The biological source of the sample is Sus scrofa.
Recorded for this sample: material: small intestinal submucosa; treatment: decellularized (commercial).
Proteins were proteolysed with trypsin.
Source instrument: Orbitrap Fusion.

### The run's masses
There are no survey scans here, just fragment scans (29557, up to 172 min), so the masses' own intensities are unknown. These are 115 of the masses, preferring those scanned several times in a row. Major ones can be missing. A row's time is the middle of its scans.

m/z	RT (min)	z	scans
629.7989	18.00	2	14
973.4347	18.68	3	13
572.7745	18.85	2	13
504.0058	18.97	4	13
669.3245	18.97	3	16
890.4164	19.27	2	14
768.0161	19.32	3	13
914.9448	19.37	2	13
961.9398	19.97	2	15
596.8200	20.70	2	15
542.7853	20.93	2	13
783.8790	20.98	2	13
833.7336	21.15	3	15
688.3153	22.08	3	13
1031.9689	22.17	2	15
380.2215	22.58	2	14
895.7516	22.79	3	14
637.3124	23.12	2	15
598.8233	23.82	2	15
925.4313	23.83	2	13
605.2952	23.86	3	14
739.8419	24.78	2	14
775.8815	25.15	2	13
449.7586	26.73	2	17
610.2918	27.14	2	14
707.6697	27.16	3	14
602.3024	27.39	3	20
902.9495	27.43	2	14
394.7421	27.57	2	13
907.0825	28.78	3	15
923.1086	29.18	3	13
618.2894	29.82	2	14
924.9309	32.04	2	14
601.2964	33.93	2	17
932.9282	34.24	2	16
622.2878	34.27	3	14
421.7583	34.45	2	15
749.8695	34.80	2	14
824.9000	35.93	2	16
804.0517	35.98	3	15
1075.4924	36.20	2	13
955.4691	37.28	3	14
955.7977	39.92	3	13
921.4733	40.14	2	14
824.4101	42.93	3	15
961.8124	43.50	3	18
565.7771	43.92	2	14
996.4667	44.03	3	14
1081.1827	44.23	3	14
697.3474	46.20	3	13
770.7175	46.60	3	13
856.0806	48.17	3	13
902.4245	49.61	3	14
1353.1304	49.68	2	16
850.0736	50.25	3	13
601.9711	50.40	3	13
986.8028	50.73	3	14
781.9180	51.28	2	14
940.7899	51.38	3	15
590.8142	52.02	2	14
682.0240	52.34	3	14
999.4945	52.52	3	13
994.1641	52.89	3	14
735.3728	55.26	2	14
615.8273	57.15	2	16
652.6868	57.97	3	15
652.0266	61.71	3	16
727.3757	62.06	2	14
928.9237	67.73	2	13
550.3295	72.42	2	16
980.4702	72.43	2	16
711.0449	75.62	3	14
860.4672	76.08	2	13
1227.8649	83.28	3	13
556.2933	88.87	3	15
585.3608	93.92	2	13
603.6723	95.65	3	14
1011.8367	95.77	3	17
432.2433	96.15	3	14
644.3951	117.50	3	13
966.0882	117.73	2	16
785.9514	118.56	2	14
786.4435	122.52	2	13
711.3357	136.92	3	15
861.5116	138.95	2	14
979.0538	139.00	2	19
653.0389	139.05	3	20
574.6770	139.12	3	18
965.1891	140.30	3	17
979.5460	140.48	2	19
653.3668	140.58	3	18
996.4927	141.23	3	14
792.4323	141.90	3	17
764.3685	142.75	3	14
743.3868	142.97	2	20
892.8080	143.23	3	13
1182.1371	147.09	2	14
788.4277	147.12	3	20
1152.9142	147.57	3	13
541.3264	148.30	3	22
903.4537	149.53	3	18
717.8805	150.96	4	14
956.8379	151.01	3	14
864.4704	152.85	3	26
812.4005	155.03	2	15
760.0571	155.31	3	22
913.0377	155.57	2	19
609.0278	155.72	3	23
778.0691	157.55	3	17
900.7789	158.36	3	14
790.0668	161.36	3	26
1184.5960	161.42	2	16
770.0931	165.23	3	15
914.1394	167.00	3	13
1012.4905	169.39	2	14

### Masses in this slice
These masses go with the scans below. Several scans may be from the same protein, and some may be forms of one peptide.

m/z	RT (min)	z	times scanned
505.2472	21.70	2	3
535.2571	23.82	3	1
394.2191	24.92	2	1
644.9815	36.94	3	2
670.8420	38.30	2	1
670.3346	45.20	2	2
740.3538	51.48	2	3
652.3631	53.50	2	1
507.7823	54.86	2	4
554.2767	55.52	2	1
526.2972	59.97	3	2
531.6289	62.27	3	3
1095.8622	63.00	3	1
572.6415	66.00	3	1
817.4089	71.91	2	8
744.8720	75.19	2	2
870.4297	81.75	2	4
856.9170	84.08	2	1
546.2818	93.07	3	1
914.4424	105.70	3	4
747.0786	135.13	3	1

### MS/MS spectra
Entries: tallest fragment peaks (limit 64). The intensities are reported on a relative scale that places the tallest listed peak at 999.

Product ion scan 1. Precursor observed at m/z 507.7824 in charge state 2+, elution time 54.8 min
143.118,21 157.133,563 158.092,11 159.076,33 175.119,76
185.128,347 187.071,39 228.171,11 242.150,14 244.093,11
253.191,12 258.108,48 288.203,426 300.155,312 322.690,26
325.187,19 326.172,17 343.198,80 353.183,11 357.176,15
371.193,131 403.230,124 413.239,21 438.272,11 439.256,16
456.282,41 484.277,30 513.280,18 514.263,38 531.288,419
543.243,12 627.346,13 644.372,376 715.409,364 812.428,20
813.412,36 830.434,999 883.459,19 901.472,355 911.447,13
Peak identities:
830.43 y7
157.13 a2
288.20 y2
531.29 y4
644.37 y5
715.41 y6
901.47 y8
185.13 b2
300.16 b3
371.19 b4
403.23 y3
343.20 a4
175.12 y1
258.11 internal ADA
456.28 a5
187.07 internal AD
514.26 y4-NH3
813.41 y7-NH3
159.08 internal AD-CO
484.28 b5
322.69 y5++
812.43 y7-H2O
883.46 y8-H2O
513.28 y4-H2O
357.18 internal LQD
242.15 internal LQ
627.35 y5-NH3
158.09 y1-NH3
353.18 b4-H2O
244.09 internal QD
Peptide matches:
  LADALQDLR, almost certain, 99%
Source protein: Prelamin-A/C (LMNA, Q3ZD69)

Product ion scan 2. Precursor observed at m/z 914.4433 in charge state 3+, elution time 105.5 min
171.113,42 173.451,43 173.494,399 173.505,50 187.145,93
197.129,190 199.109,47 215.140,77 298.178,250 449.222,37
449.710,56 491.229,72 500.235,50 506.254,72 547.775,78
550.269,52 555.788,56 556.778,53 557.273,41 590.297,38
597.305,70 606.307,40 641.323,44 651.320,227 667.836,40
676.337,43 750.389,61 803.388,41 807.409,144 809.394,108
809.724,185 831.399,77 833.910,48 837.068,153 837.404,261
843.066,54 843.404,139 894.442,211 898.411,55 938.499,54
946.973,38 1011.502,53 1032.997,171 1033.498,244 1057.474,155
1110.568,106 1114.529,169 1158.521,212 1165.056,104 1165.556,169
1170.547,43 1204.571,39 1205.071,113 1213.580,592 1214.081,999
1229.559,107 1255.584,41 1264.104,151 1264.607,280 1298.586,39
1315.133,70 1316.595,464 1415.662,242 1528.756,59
Peak identities:
1316.60 y12
1264.61 y23++ M+1
298.18 b3-H2O
1033.50 y19++ M+1
1415.66 y13
651.32 y5
1158.52 y10
894.44 y8
197.13 b2-H2O
809.72 y22+++ M+1
1033.00 y19++
1165.56 y21++ M+1
1114.53 y20++
1057.47 y9
1264.10 y23++
807.41 y7
843.40 y23+++ M+1
1205.07 y22-NH3++
809.39 y22+++
1229.56 y11
1165.06 y21++
187.15 a2
831.40 b8-H2O
215.14 b2
750.39 y6
1528.76 y14
843.07 y23+++
550.27 y4
199.11 internal TP
171.11 internal TP-CO
1255.58 y23-NH3++
1298.59 y12-H2O
1204.57 y22-H2O++
946.97 y17++
449.22 y3
Peptide matches:
  LTTPTYGDLNHLVSATM[Dioxidation]SGVTTC[Carboxymethyl]LR, highly likely, 90%
Source protein: Tubulin beta chain (TUBB, Q767L7) (or a close relative)

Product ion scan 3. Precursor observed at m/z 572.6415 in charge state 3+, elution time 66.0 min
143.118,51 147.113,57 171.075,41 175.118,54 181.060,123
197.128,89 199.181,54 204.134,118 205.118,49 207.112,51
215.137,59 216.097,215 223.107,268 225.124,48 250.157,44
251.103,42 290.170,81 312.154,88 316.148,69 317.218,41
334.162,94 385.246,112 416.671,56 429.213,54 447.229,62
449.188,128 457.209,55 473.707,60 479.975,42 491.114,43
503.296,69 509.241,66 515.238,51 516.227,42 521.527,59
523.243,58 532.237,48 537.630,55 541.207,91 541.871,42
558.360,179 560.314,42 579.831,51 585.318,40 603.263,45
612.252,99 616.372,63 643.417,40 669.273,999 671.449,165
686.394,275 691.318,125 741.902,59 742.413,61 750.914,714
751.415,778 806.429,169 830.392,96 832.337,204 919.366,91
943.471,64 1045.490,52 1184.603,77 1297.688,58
Peak identities:
751.42 y14++ M+1
750.91 y14++
686.39 y13++
216.10 b2
558.36 y6
806.43 y15-NH3++
671.45 y7
204.13 y2
473.71 b8++
741.90 y14-H2O++
523.24 b9++
147.11 y1
579.83 y11++
317.22 y3
Peptide matches:
  SQEGRPM[Dioxidation]QVIGALIGK, highly likely, 85%
Source protein: COP9 signalosome complex subunit 6 (COPS6, A7TX81)

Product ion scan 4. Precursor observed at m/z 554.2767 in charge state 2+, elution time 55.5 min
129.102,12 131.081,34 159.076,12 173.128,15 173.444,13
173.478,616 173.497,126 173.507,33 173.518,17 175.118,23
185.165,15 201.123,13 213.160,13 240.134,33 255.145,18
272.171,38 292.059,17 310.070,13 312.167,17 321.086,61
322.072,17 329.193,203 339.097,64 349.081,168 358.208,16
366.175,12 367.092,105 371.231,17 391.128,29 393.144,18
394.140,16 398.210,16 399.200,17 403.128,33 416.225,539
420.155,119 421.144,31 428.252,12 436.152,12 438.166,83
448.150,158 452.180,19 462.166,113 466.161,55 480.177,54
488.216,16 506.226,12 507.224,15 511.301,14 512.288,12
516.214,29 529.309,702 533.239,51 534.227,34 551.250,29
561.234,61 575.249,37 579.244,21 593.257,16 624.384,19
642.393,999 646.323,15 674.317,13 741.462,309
Peak identities:
642.39 y6
529.31 y5
416.23 y4
741.46 y7
329.19 y3
349.08 b4-H2O
448.15 b5-H2O
367.09 b4
438.17 a5
339.10 a4
561.23 b6-H2O
466.16 b5
272.17 y2
131.08 internal GT-CO
551.25 a6
175.12 y1
579.24 b6
624.38 y6-H2O
255.15 y2-NH3
399.20 y4-NH3
312.17 y3-NH3
371.23 y7++
292.06 internal C[Trioxidation]GT-H2O
398.21 y4-H2O
173.13 internal TV-CO
185.17 internal VL-CO
511.30 y5-H2O
674.32 b7-H2O
310.07 internal C[Trioxidation]GT
201.12 internal TV
213.16 internal VL
159.08 internal GT
512.29 y5-NH3
Peptide matches:
  GC[Trioxidation]GTVLLSGPR, highly likely, 85%
Source protein: Large ribosomal subunit protein eL18 (RPL18, Q95342)

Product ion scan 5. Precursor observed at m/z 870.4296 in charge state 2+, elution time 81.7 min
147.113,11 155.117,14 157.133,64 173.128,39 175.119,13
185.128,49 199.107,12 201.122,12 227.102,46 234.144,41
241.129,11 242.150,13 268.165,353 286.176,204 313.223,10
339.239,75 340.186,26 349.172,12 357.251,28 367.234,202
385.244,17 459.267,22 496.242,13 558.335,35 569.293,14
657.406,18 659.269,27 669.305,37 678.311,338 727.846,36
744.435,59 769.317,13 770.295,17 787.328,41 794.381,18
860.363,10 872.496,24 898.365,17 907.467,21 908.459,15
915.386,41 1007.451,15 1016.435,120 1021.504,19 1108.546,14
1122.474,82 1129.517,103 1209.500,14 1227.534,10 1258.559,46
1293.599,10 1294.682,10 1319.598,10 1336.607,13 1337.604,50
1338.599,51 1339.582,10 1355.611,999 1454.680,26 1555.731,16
Peak identities:
1355.61 y11
268.17 b3-H2O
678.31 y11++
286.18 b3
367.23 b4-H2O
1016.44 y8
1129.52 y9
157.13 a2
1338.60 y11-H2O M+1
1337.60 y11-H2O
185.13 b2
227.10 internal PE
1258.56 y10
234.14 y2
787.33 y6
915.39 y7
173.13 internal TV-CO
669.31 y11-H2O++
727.85 y12++
357.25 a4
659.27 y5
340.19 internal PEL
1454.68 y12
898.37 y7-NH3
770.30 y6-NH3
385.24 b4
1555.73 y13
569.29 internal PELTQ
769.32 y6-H2O
496.24 y4
201.12 internal TV
349.17 y3
199.11 internal PE-CO
147.11 y1
Peptide matches:
  ALTVPELTQQM[Dioxidation]FDSK, highly likely, 90%
Source protein: a variant or close relative of Tubulin beta chain (TUBB, Q767L7)

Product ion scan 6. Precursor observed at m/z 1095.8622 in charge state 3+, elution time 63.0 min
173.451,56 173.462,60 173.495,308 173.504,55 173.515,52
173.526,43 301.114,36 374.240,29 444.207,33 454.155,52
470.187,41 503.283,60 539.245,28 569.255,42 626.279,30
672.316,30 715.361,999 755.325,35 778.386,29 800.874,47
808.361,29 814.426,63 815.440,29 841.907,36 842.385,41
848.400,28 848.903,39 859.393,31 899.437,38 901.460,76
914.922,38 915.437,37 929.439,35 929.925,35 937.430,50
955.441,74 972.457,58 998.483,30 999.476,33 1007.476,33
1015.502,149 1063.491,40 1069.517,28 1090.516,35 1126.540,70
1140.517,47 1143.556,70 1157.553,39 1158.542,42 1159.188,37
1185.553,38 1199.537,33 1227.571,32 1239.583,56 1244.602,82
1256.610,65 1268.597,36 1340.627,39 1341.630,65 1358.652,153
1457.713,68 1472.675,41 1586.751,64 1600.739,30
Peak identities:
715.36 y6
1358.65 y12
1015.50 y9
1244.60 y11
901.46 y8
955.44 b8-NH3
1126.54 y10-NH3
1143.56 y10
1457.71 y13
1341.63 y12-NH3
1256.61 b11
1586.75 y14
814.43 y7
503.28 y4
972.46 b8
1239.58 b11-NH3
1140.52 b10-NH3
800.87 b14++
569.26 internal PDEQV
470.19 internal PDEQ
1472.68 b13
1063.49 b19-NH3++
1340.63 b12-NH3
1157.55 b10
914.92 b16++
841.91 b15-NH3++
755.33 b6-NH3
444.21 internal QVTD
1227.57 y11-NH3
859.39 b7
626.28 b5-NH3
1600.74 b14
998.48 y9-NH3
374.24 y3
Peptide matches:
  QKQEEESLGQVTDQVEVNTQNSVPDEQVK, almost certain, 99%
Source protein: Caldesmon 1 (CALD1, A0A8D0S0Y4)

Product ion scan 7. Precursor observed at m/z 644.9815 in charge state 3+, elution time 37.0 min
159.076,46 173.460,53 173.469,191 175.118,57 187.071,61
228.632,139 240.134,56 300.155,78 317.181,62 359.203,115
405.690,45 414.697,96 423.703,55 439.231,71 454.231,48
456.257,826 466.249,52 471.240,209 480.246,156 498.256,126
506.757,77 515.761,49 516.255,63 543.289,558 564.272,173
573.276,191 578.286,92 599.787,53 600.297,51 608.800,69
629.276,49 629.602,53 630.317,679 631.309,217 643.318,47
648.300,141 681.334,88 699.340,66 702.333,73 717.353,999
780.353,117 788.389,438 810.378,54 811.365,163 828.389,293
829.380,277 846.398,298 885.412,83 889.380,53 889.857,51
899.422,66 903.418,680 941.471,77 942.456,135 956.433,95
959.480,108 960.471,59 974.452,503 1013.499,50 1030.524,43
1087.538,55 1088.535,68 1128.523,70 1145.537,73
Peak identities:
717.35 y7
456.26 y4
903.42 y9
630.32 y6
543.29 y5
974.45 y10
788.39 y8
846.40 b7
828.39 b7-H2O
829.38 b7-NH3
471.24 b8-H2O++
573.28 b10++
564.27 b10-H2O++
480.25 b8++
648.30 b5
228.63 y4++
942.46 b8-NH3
498.26 internal PTIAD
359.20 y3
959.48 b8
414.70 b7-H2O++
956.43 y10-H2O
885.41 y9-H2O
300.16 internal IAD
506.76 b9-H2O++
941.47 b8-H2O
1145.54 b10
439.23 y4-NH3
1128.52 b10-NH3
608.80 b11++
1088.54 y11 M+1
699.34 y7-H2O
187.07 internal AD
175.12 y1
240.13 b2-NH3
423.70 b7++
1087.54 y11
599.79 b11-H2O++
1013.50 b9-NH3
515.76 b9++
643.32 y13++
159.08 internal AS
1030.52 b9
Peptide matches:
  QKEFDPTIADASSSPPSR, almost certain, 99%
Source protein: Caldesmon 1 (CALD1, A0A8D0S0Y4)

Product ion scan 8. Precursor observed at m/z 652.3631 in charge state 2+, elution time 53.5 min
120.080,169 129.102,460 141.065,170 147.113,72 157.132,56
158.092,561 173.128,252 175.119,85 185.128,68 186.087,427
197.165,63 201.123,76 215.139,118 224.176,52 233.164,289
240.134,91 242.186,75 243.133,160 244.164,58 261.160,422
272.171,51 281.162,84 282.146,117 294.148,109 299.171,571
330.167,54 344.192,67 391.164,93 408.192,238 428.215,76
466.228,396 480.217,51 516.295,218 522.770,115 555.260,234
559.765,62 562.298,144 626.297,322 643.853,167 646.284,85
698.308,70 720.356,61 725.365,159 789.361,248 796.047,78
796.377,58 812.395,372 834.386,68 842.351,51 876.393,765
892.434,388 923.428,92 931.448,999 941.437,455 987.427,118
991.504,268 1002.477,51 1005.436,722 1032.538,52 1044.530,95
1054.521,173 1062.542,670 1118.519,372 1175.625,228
Peak identities:
1062.54 y9
158.09 y1-NH3
892.43 y7
991.50 y8
1175.63 y10
516.30 y4
120.08 imm F
643.85 prec-NH3++
175.12 y1
242.19 b2
224.18 b2-H2O
272.17 y2
Peptide matches:
  KLAVNM[Dioxidation]VPFPR, highly likely, 90%
Source protein: Tubulin beta chain (TUBB, Q767L7) (or a close relative)

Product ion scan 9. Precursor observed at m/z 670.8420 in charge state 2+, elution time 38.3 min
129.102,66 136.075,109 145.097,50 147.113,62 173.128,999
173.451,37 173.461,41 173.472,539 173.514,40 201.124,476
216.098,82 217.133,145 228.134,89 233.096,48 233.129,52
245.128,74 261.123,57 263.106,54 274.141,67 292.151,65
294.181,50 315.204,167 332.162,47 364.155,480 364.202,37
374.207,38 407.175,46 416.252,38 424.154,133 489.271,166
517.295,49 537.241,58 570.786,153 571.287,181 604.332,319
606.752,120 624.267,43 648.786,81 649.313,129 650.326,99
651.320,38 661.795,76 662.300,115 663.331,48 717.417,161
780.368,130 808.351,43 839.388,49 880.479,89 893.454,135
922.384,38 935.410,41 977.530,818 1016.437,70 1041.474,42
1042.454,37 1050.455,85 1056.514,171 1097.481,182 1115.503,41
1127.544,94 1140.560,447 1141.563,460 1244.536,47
Peak identities:
173.13 a2
977.53 y9
364.16 b3
201.12 b2
1141.56 y10 M+1
1140.56 y10
604.33 y6
571.29 y10++ M+1
315.20 y3
489.27 y9++
717.42 y7
570.79 y10++
424.15 internal M[Dioxidation]PY
136.08 imm Y
880.48 y8
129.10 y1-H2O
147.11 y1
537.24 internal M[Dioxidation]PYI
261.12 internal PY
263.11 internal VM[Dioxidation]
233.13 internal PY-CO
517.30 y5
624.27 b5
416.25 y4
374.21 internal PYI
Peptide matches:
  TVM[Dioxidation]PYISTTPAK, highly likely, 90%
Source protein: Integrin beta-1 (ITGB1, Q9GLP0)

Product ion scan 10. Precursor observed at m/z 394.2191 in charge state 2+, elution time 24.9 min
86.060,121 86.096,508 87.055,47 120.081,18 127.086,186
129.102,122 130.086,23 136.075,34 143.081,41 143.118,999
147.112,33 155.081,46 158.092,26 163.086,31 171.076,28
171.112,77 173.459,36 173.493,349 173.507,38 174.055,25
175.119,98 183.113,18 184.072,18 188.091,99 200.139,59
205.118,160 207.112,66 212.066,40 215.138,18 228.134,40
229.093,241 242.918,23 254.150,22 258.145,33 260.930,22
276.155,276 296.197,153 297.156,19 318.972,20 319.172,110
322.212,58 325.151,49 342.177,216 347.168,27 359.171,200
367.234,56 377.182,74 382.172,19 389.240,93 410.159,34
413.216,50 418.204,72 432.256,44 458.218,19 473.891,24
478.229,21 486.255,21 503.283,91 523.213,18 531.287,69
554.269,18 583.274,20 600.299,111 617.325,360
Peak identities:
143.12 a2
86.10 imm L/I
617.33 y5
276.16 y2
229.09 internal NN
342.18 internal NNL
129.10 y1-H2O
600.30 y5-NH3
389.24 y3
503.28 y4
171.11 b2
200.14 internal NL-CO
87.06 imm N
228.13 internal NL
258.15 y2-H2O
147.11 y1
130.09 y1-NH3
486.26 y4-NH3
382.17 b4-NH3
Peptide matches:
  IGNNLEK, more likely than not, 80%

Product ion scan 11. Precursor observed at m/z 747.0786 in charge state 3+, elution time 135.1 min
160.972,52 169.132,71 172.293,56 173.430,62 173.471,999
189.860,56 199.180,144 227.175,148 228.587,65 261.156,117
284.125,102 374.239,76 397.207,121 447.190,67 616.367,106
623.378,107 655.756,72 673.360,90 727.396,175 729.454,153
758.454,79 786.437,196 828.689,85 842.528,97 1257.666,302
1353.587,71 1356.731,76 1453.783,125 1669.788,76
Peak identities:
1257.67 y11
786.44 b7
727.40 y13++
729.45 y6
227.18 b2
199.18 a2
1453.78 y13
397.21 internal PADI
261.16 y2
616.37 y5
284.13 internal PAD
842.53 y7
673.36 b6
374.24 y3
1356.73 y12
447.19 internal YPAD
Peptide matches:
  LLYPADIPVGN[Deamidated]DQLLEILNK, more likely than not, 80%
  LLYPADIPVGNDQ[Deamidated]LLEILNK, less likely, 15%
Source protein: Periostin (A0A480MR98)

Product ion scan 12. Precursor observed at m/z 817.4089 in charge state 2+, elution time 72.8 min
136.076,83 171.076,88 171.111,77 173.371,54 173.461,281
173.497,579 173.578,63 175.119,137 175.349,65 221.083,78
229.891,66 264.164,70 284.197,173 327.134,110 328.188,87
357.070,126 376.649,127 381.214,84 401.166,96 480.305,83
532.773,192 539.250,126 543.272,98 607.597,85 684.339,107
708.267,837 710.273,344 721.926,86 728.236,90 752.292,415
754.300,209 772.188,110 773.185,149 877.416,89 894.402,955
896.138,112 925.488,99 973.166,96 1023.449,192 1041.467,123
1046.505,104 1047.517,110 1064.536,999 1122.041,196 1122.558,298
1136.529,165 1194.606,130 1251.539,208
Peak identities:
894.40 y8
1251.54 y11
1023.45 y9
284.20 b3
1136.53 y10
175.12 y1
401.17 internal EP[Oxidation]GT
328.19 internal LVD
171.11 b2
Peptide matches:
  AVLVDLEP[Oxidation]GTM[Oxidation]DSVR, more likely than not, 70%
Source protein: a variant or close relative of Tubulin beta chain (TUBB, Q767L7), if the peptide is right

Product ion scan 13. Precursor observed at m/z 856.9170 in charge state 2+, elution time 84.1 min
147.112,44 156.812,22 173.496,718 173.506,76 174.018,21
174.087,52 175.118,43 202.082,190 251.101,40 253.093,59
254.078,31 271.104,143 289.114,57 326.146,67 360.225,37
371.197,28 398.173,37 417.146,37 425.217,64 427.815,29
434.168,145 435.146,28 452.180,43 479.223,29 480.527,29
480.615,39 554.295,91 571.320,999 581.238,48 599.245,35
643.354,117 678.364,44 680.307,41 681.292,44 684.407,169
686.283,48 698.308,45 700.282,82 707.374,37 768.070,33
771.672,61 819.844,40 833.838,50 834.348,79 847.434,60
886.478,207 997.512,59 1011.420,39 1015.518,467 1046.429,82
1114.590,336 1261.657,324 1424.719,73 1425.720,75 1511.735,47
Peak identities:
571.32 y5
1015.52 y8
1114.59 y9
1261.66 y10
886.48 y7
202.08 b2
684.41 y6
434.17 b4-H2O
271.10 b3-H2O
554.30 y5-NH3
1425.72 y11 M+1
1424.72 y11
326.15 internal PNN
425.22 internal PNNV
997.51 y8-H2O
289.11 b3
174.09 a2
581.24 b5-H2O
1511.74 y12
698.31 b6
681.29 b6-NH3
147.11 y1
452.18 b4
680.31 b6-H2O
251.10 internal SY
1011.42 b8-H2O
360.23 y3
398.17 internal SYF
599.25 b5
435.15 b4-NH3
Peptide matches:
  NSSYFVEW[Oxidation]IPNNVK, highly likely, 90%
Source protein: Tubulin beta chain (TUBB, Q767L7) (or a close relative)

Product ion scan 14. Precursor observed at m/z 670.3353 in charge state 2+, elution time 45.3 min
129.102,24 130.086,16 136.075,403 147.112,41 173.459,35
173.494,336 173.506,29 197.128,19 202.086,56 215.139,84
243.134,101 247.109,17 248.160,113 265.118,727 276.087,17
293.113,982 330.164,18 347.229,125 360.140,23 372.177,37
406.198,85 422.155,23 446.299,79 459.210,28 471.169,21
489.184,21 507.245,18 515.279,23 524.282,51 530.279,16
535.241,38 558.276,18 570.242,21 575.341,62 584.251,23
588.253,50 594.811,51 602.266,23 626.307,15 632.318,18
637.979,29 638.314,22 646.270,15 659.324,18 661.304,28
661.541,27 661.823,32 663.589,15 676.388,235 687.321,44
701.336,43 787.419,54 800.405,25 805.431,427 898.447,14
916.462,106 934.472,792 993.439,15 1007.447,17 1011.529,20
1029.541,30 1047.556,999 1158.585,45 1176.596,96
Peak identities:
1047.56 y9
293.11 b2
934.47 y8
265.12 a2
805.43 y7
136.08 imm Y
676.39 y6
347.23 y3
248.16 y2
916.46 y8-H2O
243.13 internal EI
1176.60 y10
406.20 b3
215.14 internal EI-CO
446.30 y4
575.34 y5
787.42 y7-H2O
524.28 y9++
1158.59 y10-H2O
147.11 y1
535.24 b4
372.18 internal EIE
661.82 prec-NH3++
1029.54 y9-H2O
459.21 internal ETEV
129.10 y1-H2O
360.14 internal EET
515.28 y9-H2O++
489.18 internal EETE
507.25 a4
330.16 internal TEV
130.09 y1-NH3
993.44 b8
646.27 b5-H2O
Peptide matches:
  YEIEETEVVTK, almost certain, 99%
Source protein: Caldesmon 1 (CALD1, A0A8D0S0Y4)

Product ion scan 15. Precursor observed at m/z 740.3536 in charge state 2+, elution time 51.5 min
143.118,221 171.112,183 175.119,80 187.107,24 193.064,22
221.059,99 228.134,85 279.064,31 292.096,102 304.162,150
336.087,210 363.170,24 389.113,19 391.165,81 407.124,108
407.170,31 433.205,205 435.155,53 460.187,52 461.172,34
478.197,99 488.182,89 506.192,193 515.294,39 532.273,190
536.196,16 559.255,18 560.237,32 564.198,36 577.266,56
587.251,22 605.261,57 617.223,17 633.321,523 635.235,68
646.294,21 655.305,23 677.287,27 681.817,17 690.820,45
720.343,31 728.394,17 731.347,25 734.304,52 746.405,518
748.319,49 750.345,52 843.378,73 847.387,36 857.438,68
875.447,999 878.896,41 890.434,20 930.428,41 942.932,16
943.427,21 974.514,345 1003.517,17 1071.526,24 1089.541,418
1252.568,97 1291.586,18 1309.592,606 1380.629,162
Peak identities:
875.45 y7
1309.59 y11
633.32 y5
746.41 y6
1089.54 y9
974.51 y8
143.12 a2
336.09 internal GM[Dioxidation]D
433.21 y3
506.19 b5
532.27 y4
171.11 b2
1380.63 y12
304.16 y2
407.12 internal AGM[Dioxidation]D
292.10 internal AGM[Dioxidation]
478.20 a5
221.06 internal GM[Dioxidation]
1252.57 y10
488.18 b5-H2O
228.13 b3
391.17 b4
175.12 y1
857.44 y7-H2O
605.26 b6
577.27 a6
435.16 internal GM[Dioxidation]DV
734.30 b7
690.82 y12++
930.43 b9-H2O
847.39 b8
279.06 internal M[Dioxidation]D
731.35 prec-H2O++
1071.53 y9-H2O
363.17 a4
655.31 y11++
193.06 internal GM[Dioxidation]-CO
587.25 b6-H2O
646.29 y11-H2O++
1291.59 y11-H2O
728.39 y6-H2O
681.82 y12-H2O++
Peptide matches:
  VAGM[Dioxidation]DVELTVEER, highly likely, 90%
Source protein: 14-3-3 protein epsilon (YWHAE, A0A8D0XST7)

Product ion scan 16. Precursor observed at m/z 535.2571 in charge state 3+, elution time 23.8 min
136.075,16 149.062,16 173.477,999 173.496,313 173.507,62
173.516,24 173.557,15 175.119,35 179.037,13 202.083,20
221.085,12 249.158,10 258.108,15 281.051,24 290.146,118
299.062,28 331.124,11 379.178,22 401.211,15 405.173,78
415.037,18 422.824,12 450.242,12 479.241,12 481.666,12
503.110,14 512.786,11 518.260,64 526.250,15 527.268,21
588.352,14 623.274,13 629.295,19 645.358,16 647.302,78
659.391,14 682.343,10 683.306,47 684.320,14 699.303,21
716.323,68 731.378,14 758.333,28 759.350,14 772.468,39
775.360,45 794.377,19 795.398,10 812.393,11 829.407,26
Peak identities: none
Peptide matches: unidentified

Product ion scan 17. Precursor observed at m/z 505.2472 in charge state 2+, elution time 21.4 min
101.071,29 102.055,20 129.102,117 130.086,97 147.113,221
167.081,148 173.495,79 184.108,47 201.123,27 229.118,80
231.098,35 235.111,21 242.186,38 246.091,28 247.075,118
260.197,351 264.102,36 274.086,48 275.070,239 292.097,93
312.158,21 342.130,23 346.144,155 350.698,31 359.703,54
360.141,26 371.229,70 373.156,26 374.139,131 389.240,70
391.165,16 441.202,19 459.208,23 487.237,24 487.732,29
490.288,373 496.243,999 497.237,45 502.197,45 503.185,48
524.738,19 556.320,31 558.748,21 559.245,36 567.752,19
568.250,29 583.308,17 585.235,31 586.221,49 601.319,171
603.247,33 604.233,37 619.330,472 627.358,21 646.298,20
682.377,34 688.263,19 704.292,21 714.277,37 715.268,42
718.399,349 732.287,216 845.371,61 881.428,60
Peak identities:
496.24 prec-H2O++
619.33 y5
490.29 y4
260.20 y2
718.40 y6
275.07 b2-NH3
147.11 y1
732.29 b6-H2O
601.32 y5-H2O
374.14 b3-NH3
129.10 y1-H2O
130.09 y1-NH3
292.10 b2
229.12 internal VE
389.24 y3
371.23 y3-H2O
845.37 b7-H2O
881.43 y7
359.70 y6++
503.19 b4-NH3
274.09 b2-H2O
502.20 b4-H2O
242.19 y2-H2O
604.23 b5-NH3
264.10 a2
231.10 internal ET
603.25 b5-H2O
350.70 y6-H2O++
101.07 a1
201.12 internal VE-CO
373.16 b3-H2O
360.14 internal ETE
342.13 internal ETE-H2O
459.21 internal VETE
102.06 imm E
391.17 b3
Peptide matches:
  QM[Dioxidation]VETELK, highly likely, 90%
Source protein: 14-3-3 protein epsilon (YWHAE, A0A8D0XST7)

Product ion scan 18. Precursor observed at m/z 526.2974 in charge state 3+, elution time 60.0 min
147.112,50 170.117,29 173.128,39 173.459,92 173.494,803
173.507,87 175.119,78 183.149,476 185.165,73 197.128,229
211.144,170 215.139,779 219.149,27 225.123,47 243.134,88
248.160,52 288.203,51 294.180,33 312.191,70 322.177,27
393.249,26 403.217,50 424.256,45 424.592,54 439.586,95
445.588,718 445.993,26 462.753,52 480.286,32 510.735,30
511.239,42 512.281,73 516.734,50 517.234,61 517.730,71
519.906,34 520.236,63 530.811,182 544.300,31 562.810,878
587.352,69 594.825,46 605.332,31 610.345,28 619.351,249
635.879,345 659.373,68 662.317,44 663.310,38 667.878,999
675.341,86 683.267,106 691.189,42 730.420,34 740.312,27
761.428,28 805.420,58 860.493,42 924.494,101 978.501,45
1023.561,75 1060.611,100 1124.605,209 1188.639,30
Peak identities:
667.88 y11++
562.81 y9++
215.14 a2
445.59 y11+++
183.15 internal IP-CO
635.88 y11-CH4SO++
619.35 y10++
1124.61 y9
530.81 y9-CH4SO++
211.14 internal IP
924.49 y7
1060.61 y9-CH4SO
243.13 b2
1023.56 y8
512.28 y8++
312.19 a3
587.35 y10-CH4SO++
462.75 y7++
248.16 y2
147.11 y1
225.12 b2-H2O
860.49 y7-CH4SO
730.42 internal PITVYR
480.29 y8-CH4SO++
605.33 y5
761.43 y6
610.35 y10-H2O++
322.18 b3-H2O
Peptide matches:
  EIPITVYRPM[Oxidation]ITK, almost certain, 99%
Source protein: a variant or close relative of Periostin (A0A480MR98)

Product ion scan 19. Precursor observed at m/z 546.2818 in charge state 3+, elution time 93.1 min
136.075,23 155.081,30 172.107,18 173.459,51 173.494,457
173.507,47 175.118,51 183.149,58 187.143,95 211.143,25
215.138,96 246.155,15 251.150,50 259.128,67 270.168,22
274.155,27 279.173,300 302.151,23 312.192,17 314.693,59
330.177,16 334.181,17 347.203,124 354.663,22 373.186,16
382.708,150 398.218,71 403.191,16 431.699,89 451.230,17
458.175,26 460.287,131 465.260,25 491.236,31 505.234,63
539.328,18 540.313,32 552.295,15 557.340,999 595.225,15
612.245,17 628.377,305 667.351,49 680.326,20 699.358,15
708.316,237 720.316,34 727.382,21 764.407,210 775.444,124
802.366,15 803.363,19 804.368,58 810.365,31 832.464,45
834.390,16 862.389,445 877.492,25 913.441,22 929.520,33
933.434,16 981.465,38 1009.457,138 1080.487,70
Peak identities:
557.34 y5
862.39 b7
628.38 y6
279.17 y5++
708.32 b5
1009.46 b8
460.29 y4
347.20 y3
775.44 y7
215.14 internal LT
187.14 internal LT-CO
431.70 b7++
398.22 b3
1080.49 b9
505.23 b8++
314.69 y6++
183.15 internal PL-CO
175.12 y1
251.15 b2
832.46 y8
981.47 a8
929.52 y9
540.31 y5-NH3
155.08 internal PG
458.18 internal FFM[Dioxidation]
211.14 internal PL
465.26 y9++
302.15 internal PGF
354.66 b5++
270.17 y5-H2O++
680.33 a5
539.33 y5-H2O
312.19 internal PLT
330.18 y3-NH3
403.19 b6++
834.39 a7
373.19 internal PGFA
246.16 y2
Peptide matches:
  LHFFM[Dioxidation]PGFAPLTAR, highly likely, 90%
Source protein: a variant or close relative of Tubulin beta chain (TUBB, Q767L7)

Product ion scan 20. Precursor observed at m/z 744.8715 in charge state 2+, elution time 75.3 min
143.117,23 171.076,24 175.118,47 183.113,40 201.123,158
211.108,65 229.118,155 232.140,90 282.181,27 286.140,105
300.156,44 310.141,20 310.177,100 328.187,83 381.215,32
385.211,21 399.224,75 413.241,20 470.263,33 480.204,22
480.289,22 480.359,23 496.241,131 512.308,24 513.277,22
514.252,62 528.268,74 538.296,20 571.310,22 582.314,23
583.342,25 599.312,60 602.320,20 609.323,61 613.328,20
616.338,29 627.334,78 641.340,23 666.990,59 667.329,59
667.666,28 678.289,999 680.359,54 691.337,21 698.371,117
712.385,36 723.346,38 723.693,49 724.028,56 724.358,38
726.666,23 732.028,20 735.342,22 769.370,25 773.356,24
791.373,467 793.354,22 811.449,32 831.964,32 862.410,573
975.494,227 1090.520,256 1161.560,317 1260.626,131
Peak identities:
678.29 y6
862.41 y8
791.37 y7
1161.56 y11
1090.52 y10
975.49 y9
201.12 a2
229.12 b2
496.24 b5-H2O
1260.63 y12
698.37 b7
286.14 internal VAD
310.18 b3-H2O
232.14 y2
328.19 b3
627.33 b6
399.22 b4
211.11 b2-H2O
514.25 b5
609.32 b6-H2O
175.12 y1
300.16 internal ADL
381.22 b4-H2O
811.45 b8
282.18 internal ALP
773.36 y7-H2O
385.21 internal VVAD
413.24 internal DLAL
Peptide matches:
  EVVADLALPM[Dioxidation]ADGR, highly likely, 85%
Source protein: Prostacyclin synthase (A0A4X1UHI7)

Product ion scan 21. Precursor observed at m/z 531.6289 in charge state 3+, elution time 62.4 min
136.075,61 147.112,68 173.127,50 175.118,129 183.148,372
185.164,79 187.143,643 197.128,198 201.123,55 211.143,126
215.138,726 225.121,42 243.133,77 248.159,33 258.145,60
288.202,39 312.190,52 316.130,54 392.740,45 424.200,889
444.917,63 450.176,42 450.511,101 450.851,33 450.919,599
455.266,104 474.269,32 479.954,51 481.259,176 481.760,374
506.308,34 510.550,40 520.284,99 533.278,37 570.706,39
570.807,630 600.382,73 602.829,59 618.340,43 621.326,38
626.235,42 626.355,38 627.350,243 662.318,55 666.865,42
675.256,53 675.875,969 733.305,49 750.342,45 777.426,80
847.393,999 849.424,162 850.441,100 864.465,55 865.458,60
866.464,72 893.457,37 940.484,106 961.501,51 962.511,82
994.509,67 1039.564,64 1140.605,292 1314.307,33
Compared with scan 18, this peptide measures about 15.99 Da heavier. Recurring here: that scan's b2, y1 and y2. Moved by the same mass, divided by the ion's charge: scan 18's y5 to 621.33, y6 to 777.43, y7 to 940.48, y8 to 1039.56, y8++ to 520.28.
Peak identities:
675.88 y11++
215.14 a2
570.81 y9++
450.92 y11+++
1140.61 y9
627.35 y10++
940.48 y7
520.28 y8++
777.43 y6
243.13 b2
147.11 y1
1039.56 y8
136.08 imm Y
312.19 a3
618.34 y10-H2O++
666.87 y11-H2O++
225.12 b2-H2O
621.33 y5
248.16 y2
Peptide matches:
  EIPITVYRP[Oxidation]M[Oxidation]ITK, more likely than not, 75%
Source protein: a variant or close relative of Periostin (A0A480MR98), if the peptide is right

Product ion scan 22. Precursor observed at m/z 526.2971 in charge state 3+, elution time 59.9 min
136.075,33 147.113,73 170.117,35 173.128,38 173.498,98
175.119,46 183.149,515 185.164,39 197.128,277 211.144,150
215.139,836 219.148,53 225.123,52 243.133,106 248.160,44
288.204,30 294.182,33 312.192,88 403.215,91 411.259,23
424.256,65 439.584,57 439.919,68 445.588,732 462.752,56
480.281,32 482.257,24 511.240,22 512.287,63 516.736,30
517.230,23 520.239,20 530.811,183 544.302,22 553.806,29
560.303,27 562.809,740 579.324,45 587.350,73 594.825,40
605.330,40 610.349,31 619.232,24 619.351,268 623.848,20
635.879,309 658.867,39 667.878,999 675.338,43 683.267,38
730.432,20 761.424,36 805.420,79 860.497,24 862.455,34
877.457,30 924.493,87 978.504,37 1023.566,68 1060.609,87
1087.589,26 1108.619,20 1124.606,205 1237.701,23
Same precursor as scan 18 and at about the same time. Shared peaks include scan 18's y7++, y8, y8++, y9, y9++, y10++, y11++ and y11+++.
Peak identities:
667.88 y11++
215.14 a2
562.81 y9++
445.59 y11+++
183.15 internal IP-CO
635.88 y11-CH4SO++
619.35 y10++
1124.61 y9
530.81 y9-CH4SO++
211.14 internal IP
243.13 b2
312.19 a3
924.49 y7
1060.61 y9-CH4SO
587.35 y10-CH4SO++
147.11 y1
1023.57 y8
512.29 y8++
462.75 y7++
225.12 b2-H2O
248.16 y2
605.33 y5
658.87 y11-H2O++
761.42 y6
136.08 imm Y
610.35 y10-H2O++
553.81 y9-H2O++
860.50 y7-CH4SO
1237.70 y10
411.26 internal PITV
Peptide matches:
  EIPITVYRPM[Oxidation]ITK, almost certain, 99%
Source protein: a variant or close relative of Periostin (A0A480MR98)

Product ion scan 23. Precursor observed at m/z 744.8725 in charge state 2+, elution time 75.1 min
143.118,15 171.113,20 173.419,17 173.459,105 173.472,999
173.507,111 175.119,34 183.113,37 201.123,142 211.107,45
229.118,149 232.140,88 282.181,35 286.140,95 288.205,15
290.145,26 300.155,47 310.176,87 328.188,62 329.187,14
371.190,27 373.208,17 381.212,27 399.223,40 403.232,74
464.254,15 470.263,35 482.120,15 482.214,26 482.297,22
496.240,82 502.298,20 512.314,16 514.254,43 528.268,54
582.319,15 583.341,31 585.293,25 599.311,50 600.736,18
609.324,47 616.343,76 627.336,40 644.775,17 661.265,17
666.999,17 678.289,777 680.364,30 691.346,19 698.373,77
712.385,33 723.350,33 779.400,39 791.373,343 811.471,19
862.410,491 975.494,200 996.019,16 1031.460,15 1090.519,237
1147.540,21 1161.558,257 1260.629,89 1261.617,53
The same precursor as scan 20 and at about the same time. A modification may sit on another residue here, which would move the fragments between the two sites. The peaks in common include scan 20's y2, y6, y7, y8, y9, y10, y11 and y12.
Peak identities:
678.29 y6
862.41 y8
791.37 y7
1161.56 y11
1090.52 y10
975.49 y9
229.12 b2
201.12 a2
286.14 internal VAD
1260.63 y12
232.14 y2
310.18 b3-H2O
496.24 b5-H2O
698.37 b7
328.19 b3
609.32 b6-H2O
300.16 internal ADL
211.11 b2-H2O
514.25 b5
627.34 b6
399.22 b4
175.12 y1
381.21 b4-H2O
371.19 internal ADLA
171.11 internal VA
661.27 y6-NH3
143.12 internal VA-CO
Peptide matches:
  EVVADLALP[Oxidation]M[Oxidation]ADGR, more likely than not, 70%
Source protein: Prostacyclin synthase (A0A4X1UHI7), if the peptide is right

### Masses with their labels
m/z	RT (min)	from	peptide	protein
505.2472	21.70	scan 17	QM[Dioxidation]VETELK	YWHAE
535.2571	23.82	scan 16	unknown	-
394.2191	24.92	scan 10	IGNNLEK (uncertain)	-
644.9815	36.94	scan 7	QKEFDPTIADASSSPPSR	CALD1
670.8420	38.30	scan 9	TVM[Dioxidation]PYISTTPAK	ITGB1
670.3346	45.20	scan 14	YEIEETEVVTK	CALD1
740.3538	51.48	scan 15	VAGM[Dioxidation]DVELTVEER	YWHAE
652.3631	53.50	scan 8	KLAVNM[Dioxidation]VPFPR	TUBB (or a close relative)
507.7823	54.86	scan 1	LADALQDLR	LMNA
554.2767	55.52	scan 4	GC[Trioxidation]GTVLLSGPR	RPL18
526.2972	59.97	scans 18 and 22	EIPITVYRPM[Oxidation]ITK	a variant or close relative of Periostin (A0A480MR98)
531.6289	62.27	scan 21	EIPITVYRP[Oxidation]M[Oxidation]ITK (uncertain)	a variant or close relative of Periostin (A0A480MR98), if the peptide is right
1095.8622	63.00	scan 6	QKQEEESLGQVTDQVEVNTQNSVPDEQVK	CALD1
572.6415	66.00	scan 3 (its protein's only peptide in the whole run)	SQEGRPM[Dioxidation]QVIGALIGK	COPS6 (rests on one peptide)
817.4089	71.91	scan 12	AVLVDLEP[Oxidation]GTM[Oxidation]DSVR (uncertain)	a variant or close relative of TUBB, if the peptide is right
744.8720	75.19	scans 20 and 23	EVVADLALPM[Dioxidation]ADGR	Prostacyclin synthase (A0A4X1UHI7)
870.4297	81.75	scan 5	ALTVPELTQQM[Dioxidation]FDSK	a variant or close relative of TUBB
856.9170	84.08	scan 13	NSSYFVEW[Oxidation]IPNNVK	TUBB (or a close relative)
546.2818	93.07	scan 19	LHFFM[Dioxidation]PGFAPLTAR	a variant or close relative of TUBB
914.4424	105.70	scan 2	LTTPTYGDLNHLVSATM[Dioxidation]SGVTTC[Carboxymethyl]LR	TUBB (or a close relative)
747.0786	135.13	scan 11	LLYPADIPVGN[Deamidated]DQLLEILNK (site uncertain)	Periostin (A0A480MR98)

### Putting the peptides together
- Scans 2, 5, 8, 13 and 19: 5 peptides of Tubulin beta chain (TUBB, Q767L7) or of its close relatives. Scan 12 may belong here too.
- Scans 6, 7 and 14: 3 peptides of Caldesmon 1 (CALD1, A0A8D0S0Y4). These scans cover residues 122-150, 188-205 and 230-240 of its 871 residues.
- Scans 11, 18 and 22: 2 peptides of Periostin (A0A480MR98) or of its close relatives. Scan 21 may belong here too.
- Scans 15 and 17: 2 peptides of 14-3-3 protein epsilon (YWHAE, A0A8D0XST7). These scans cover residues 30-42 and 87-94 of its 268 residues.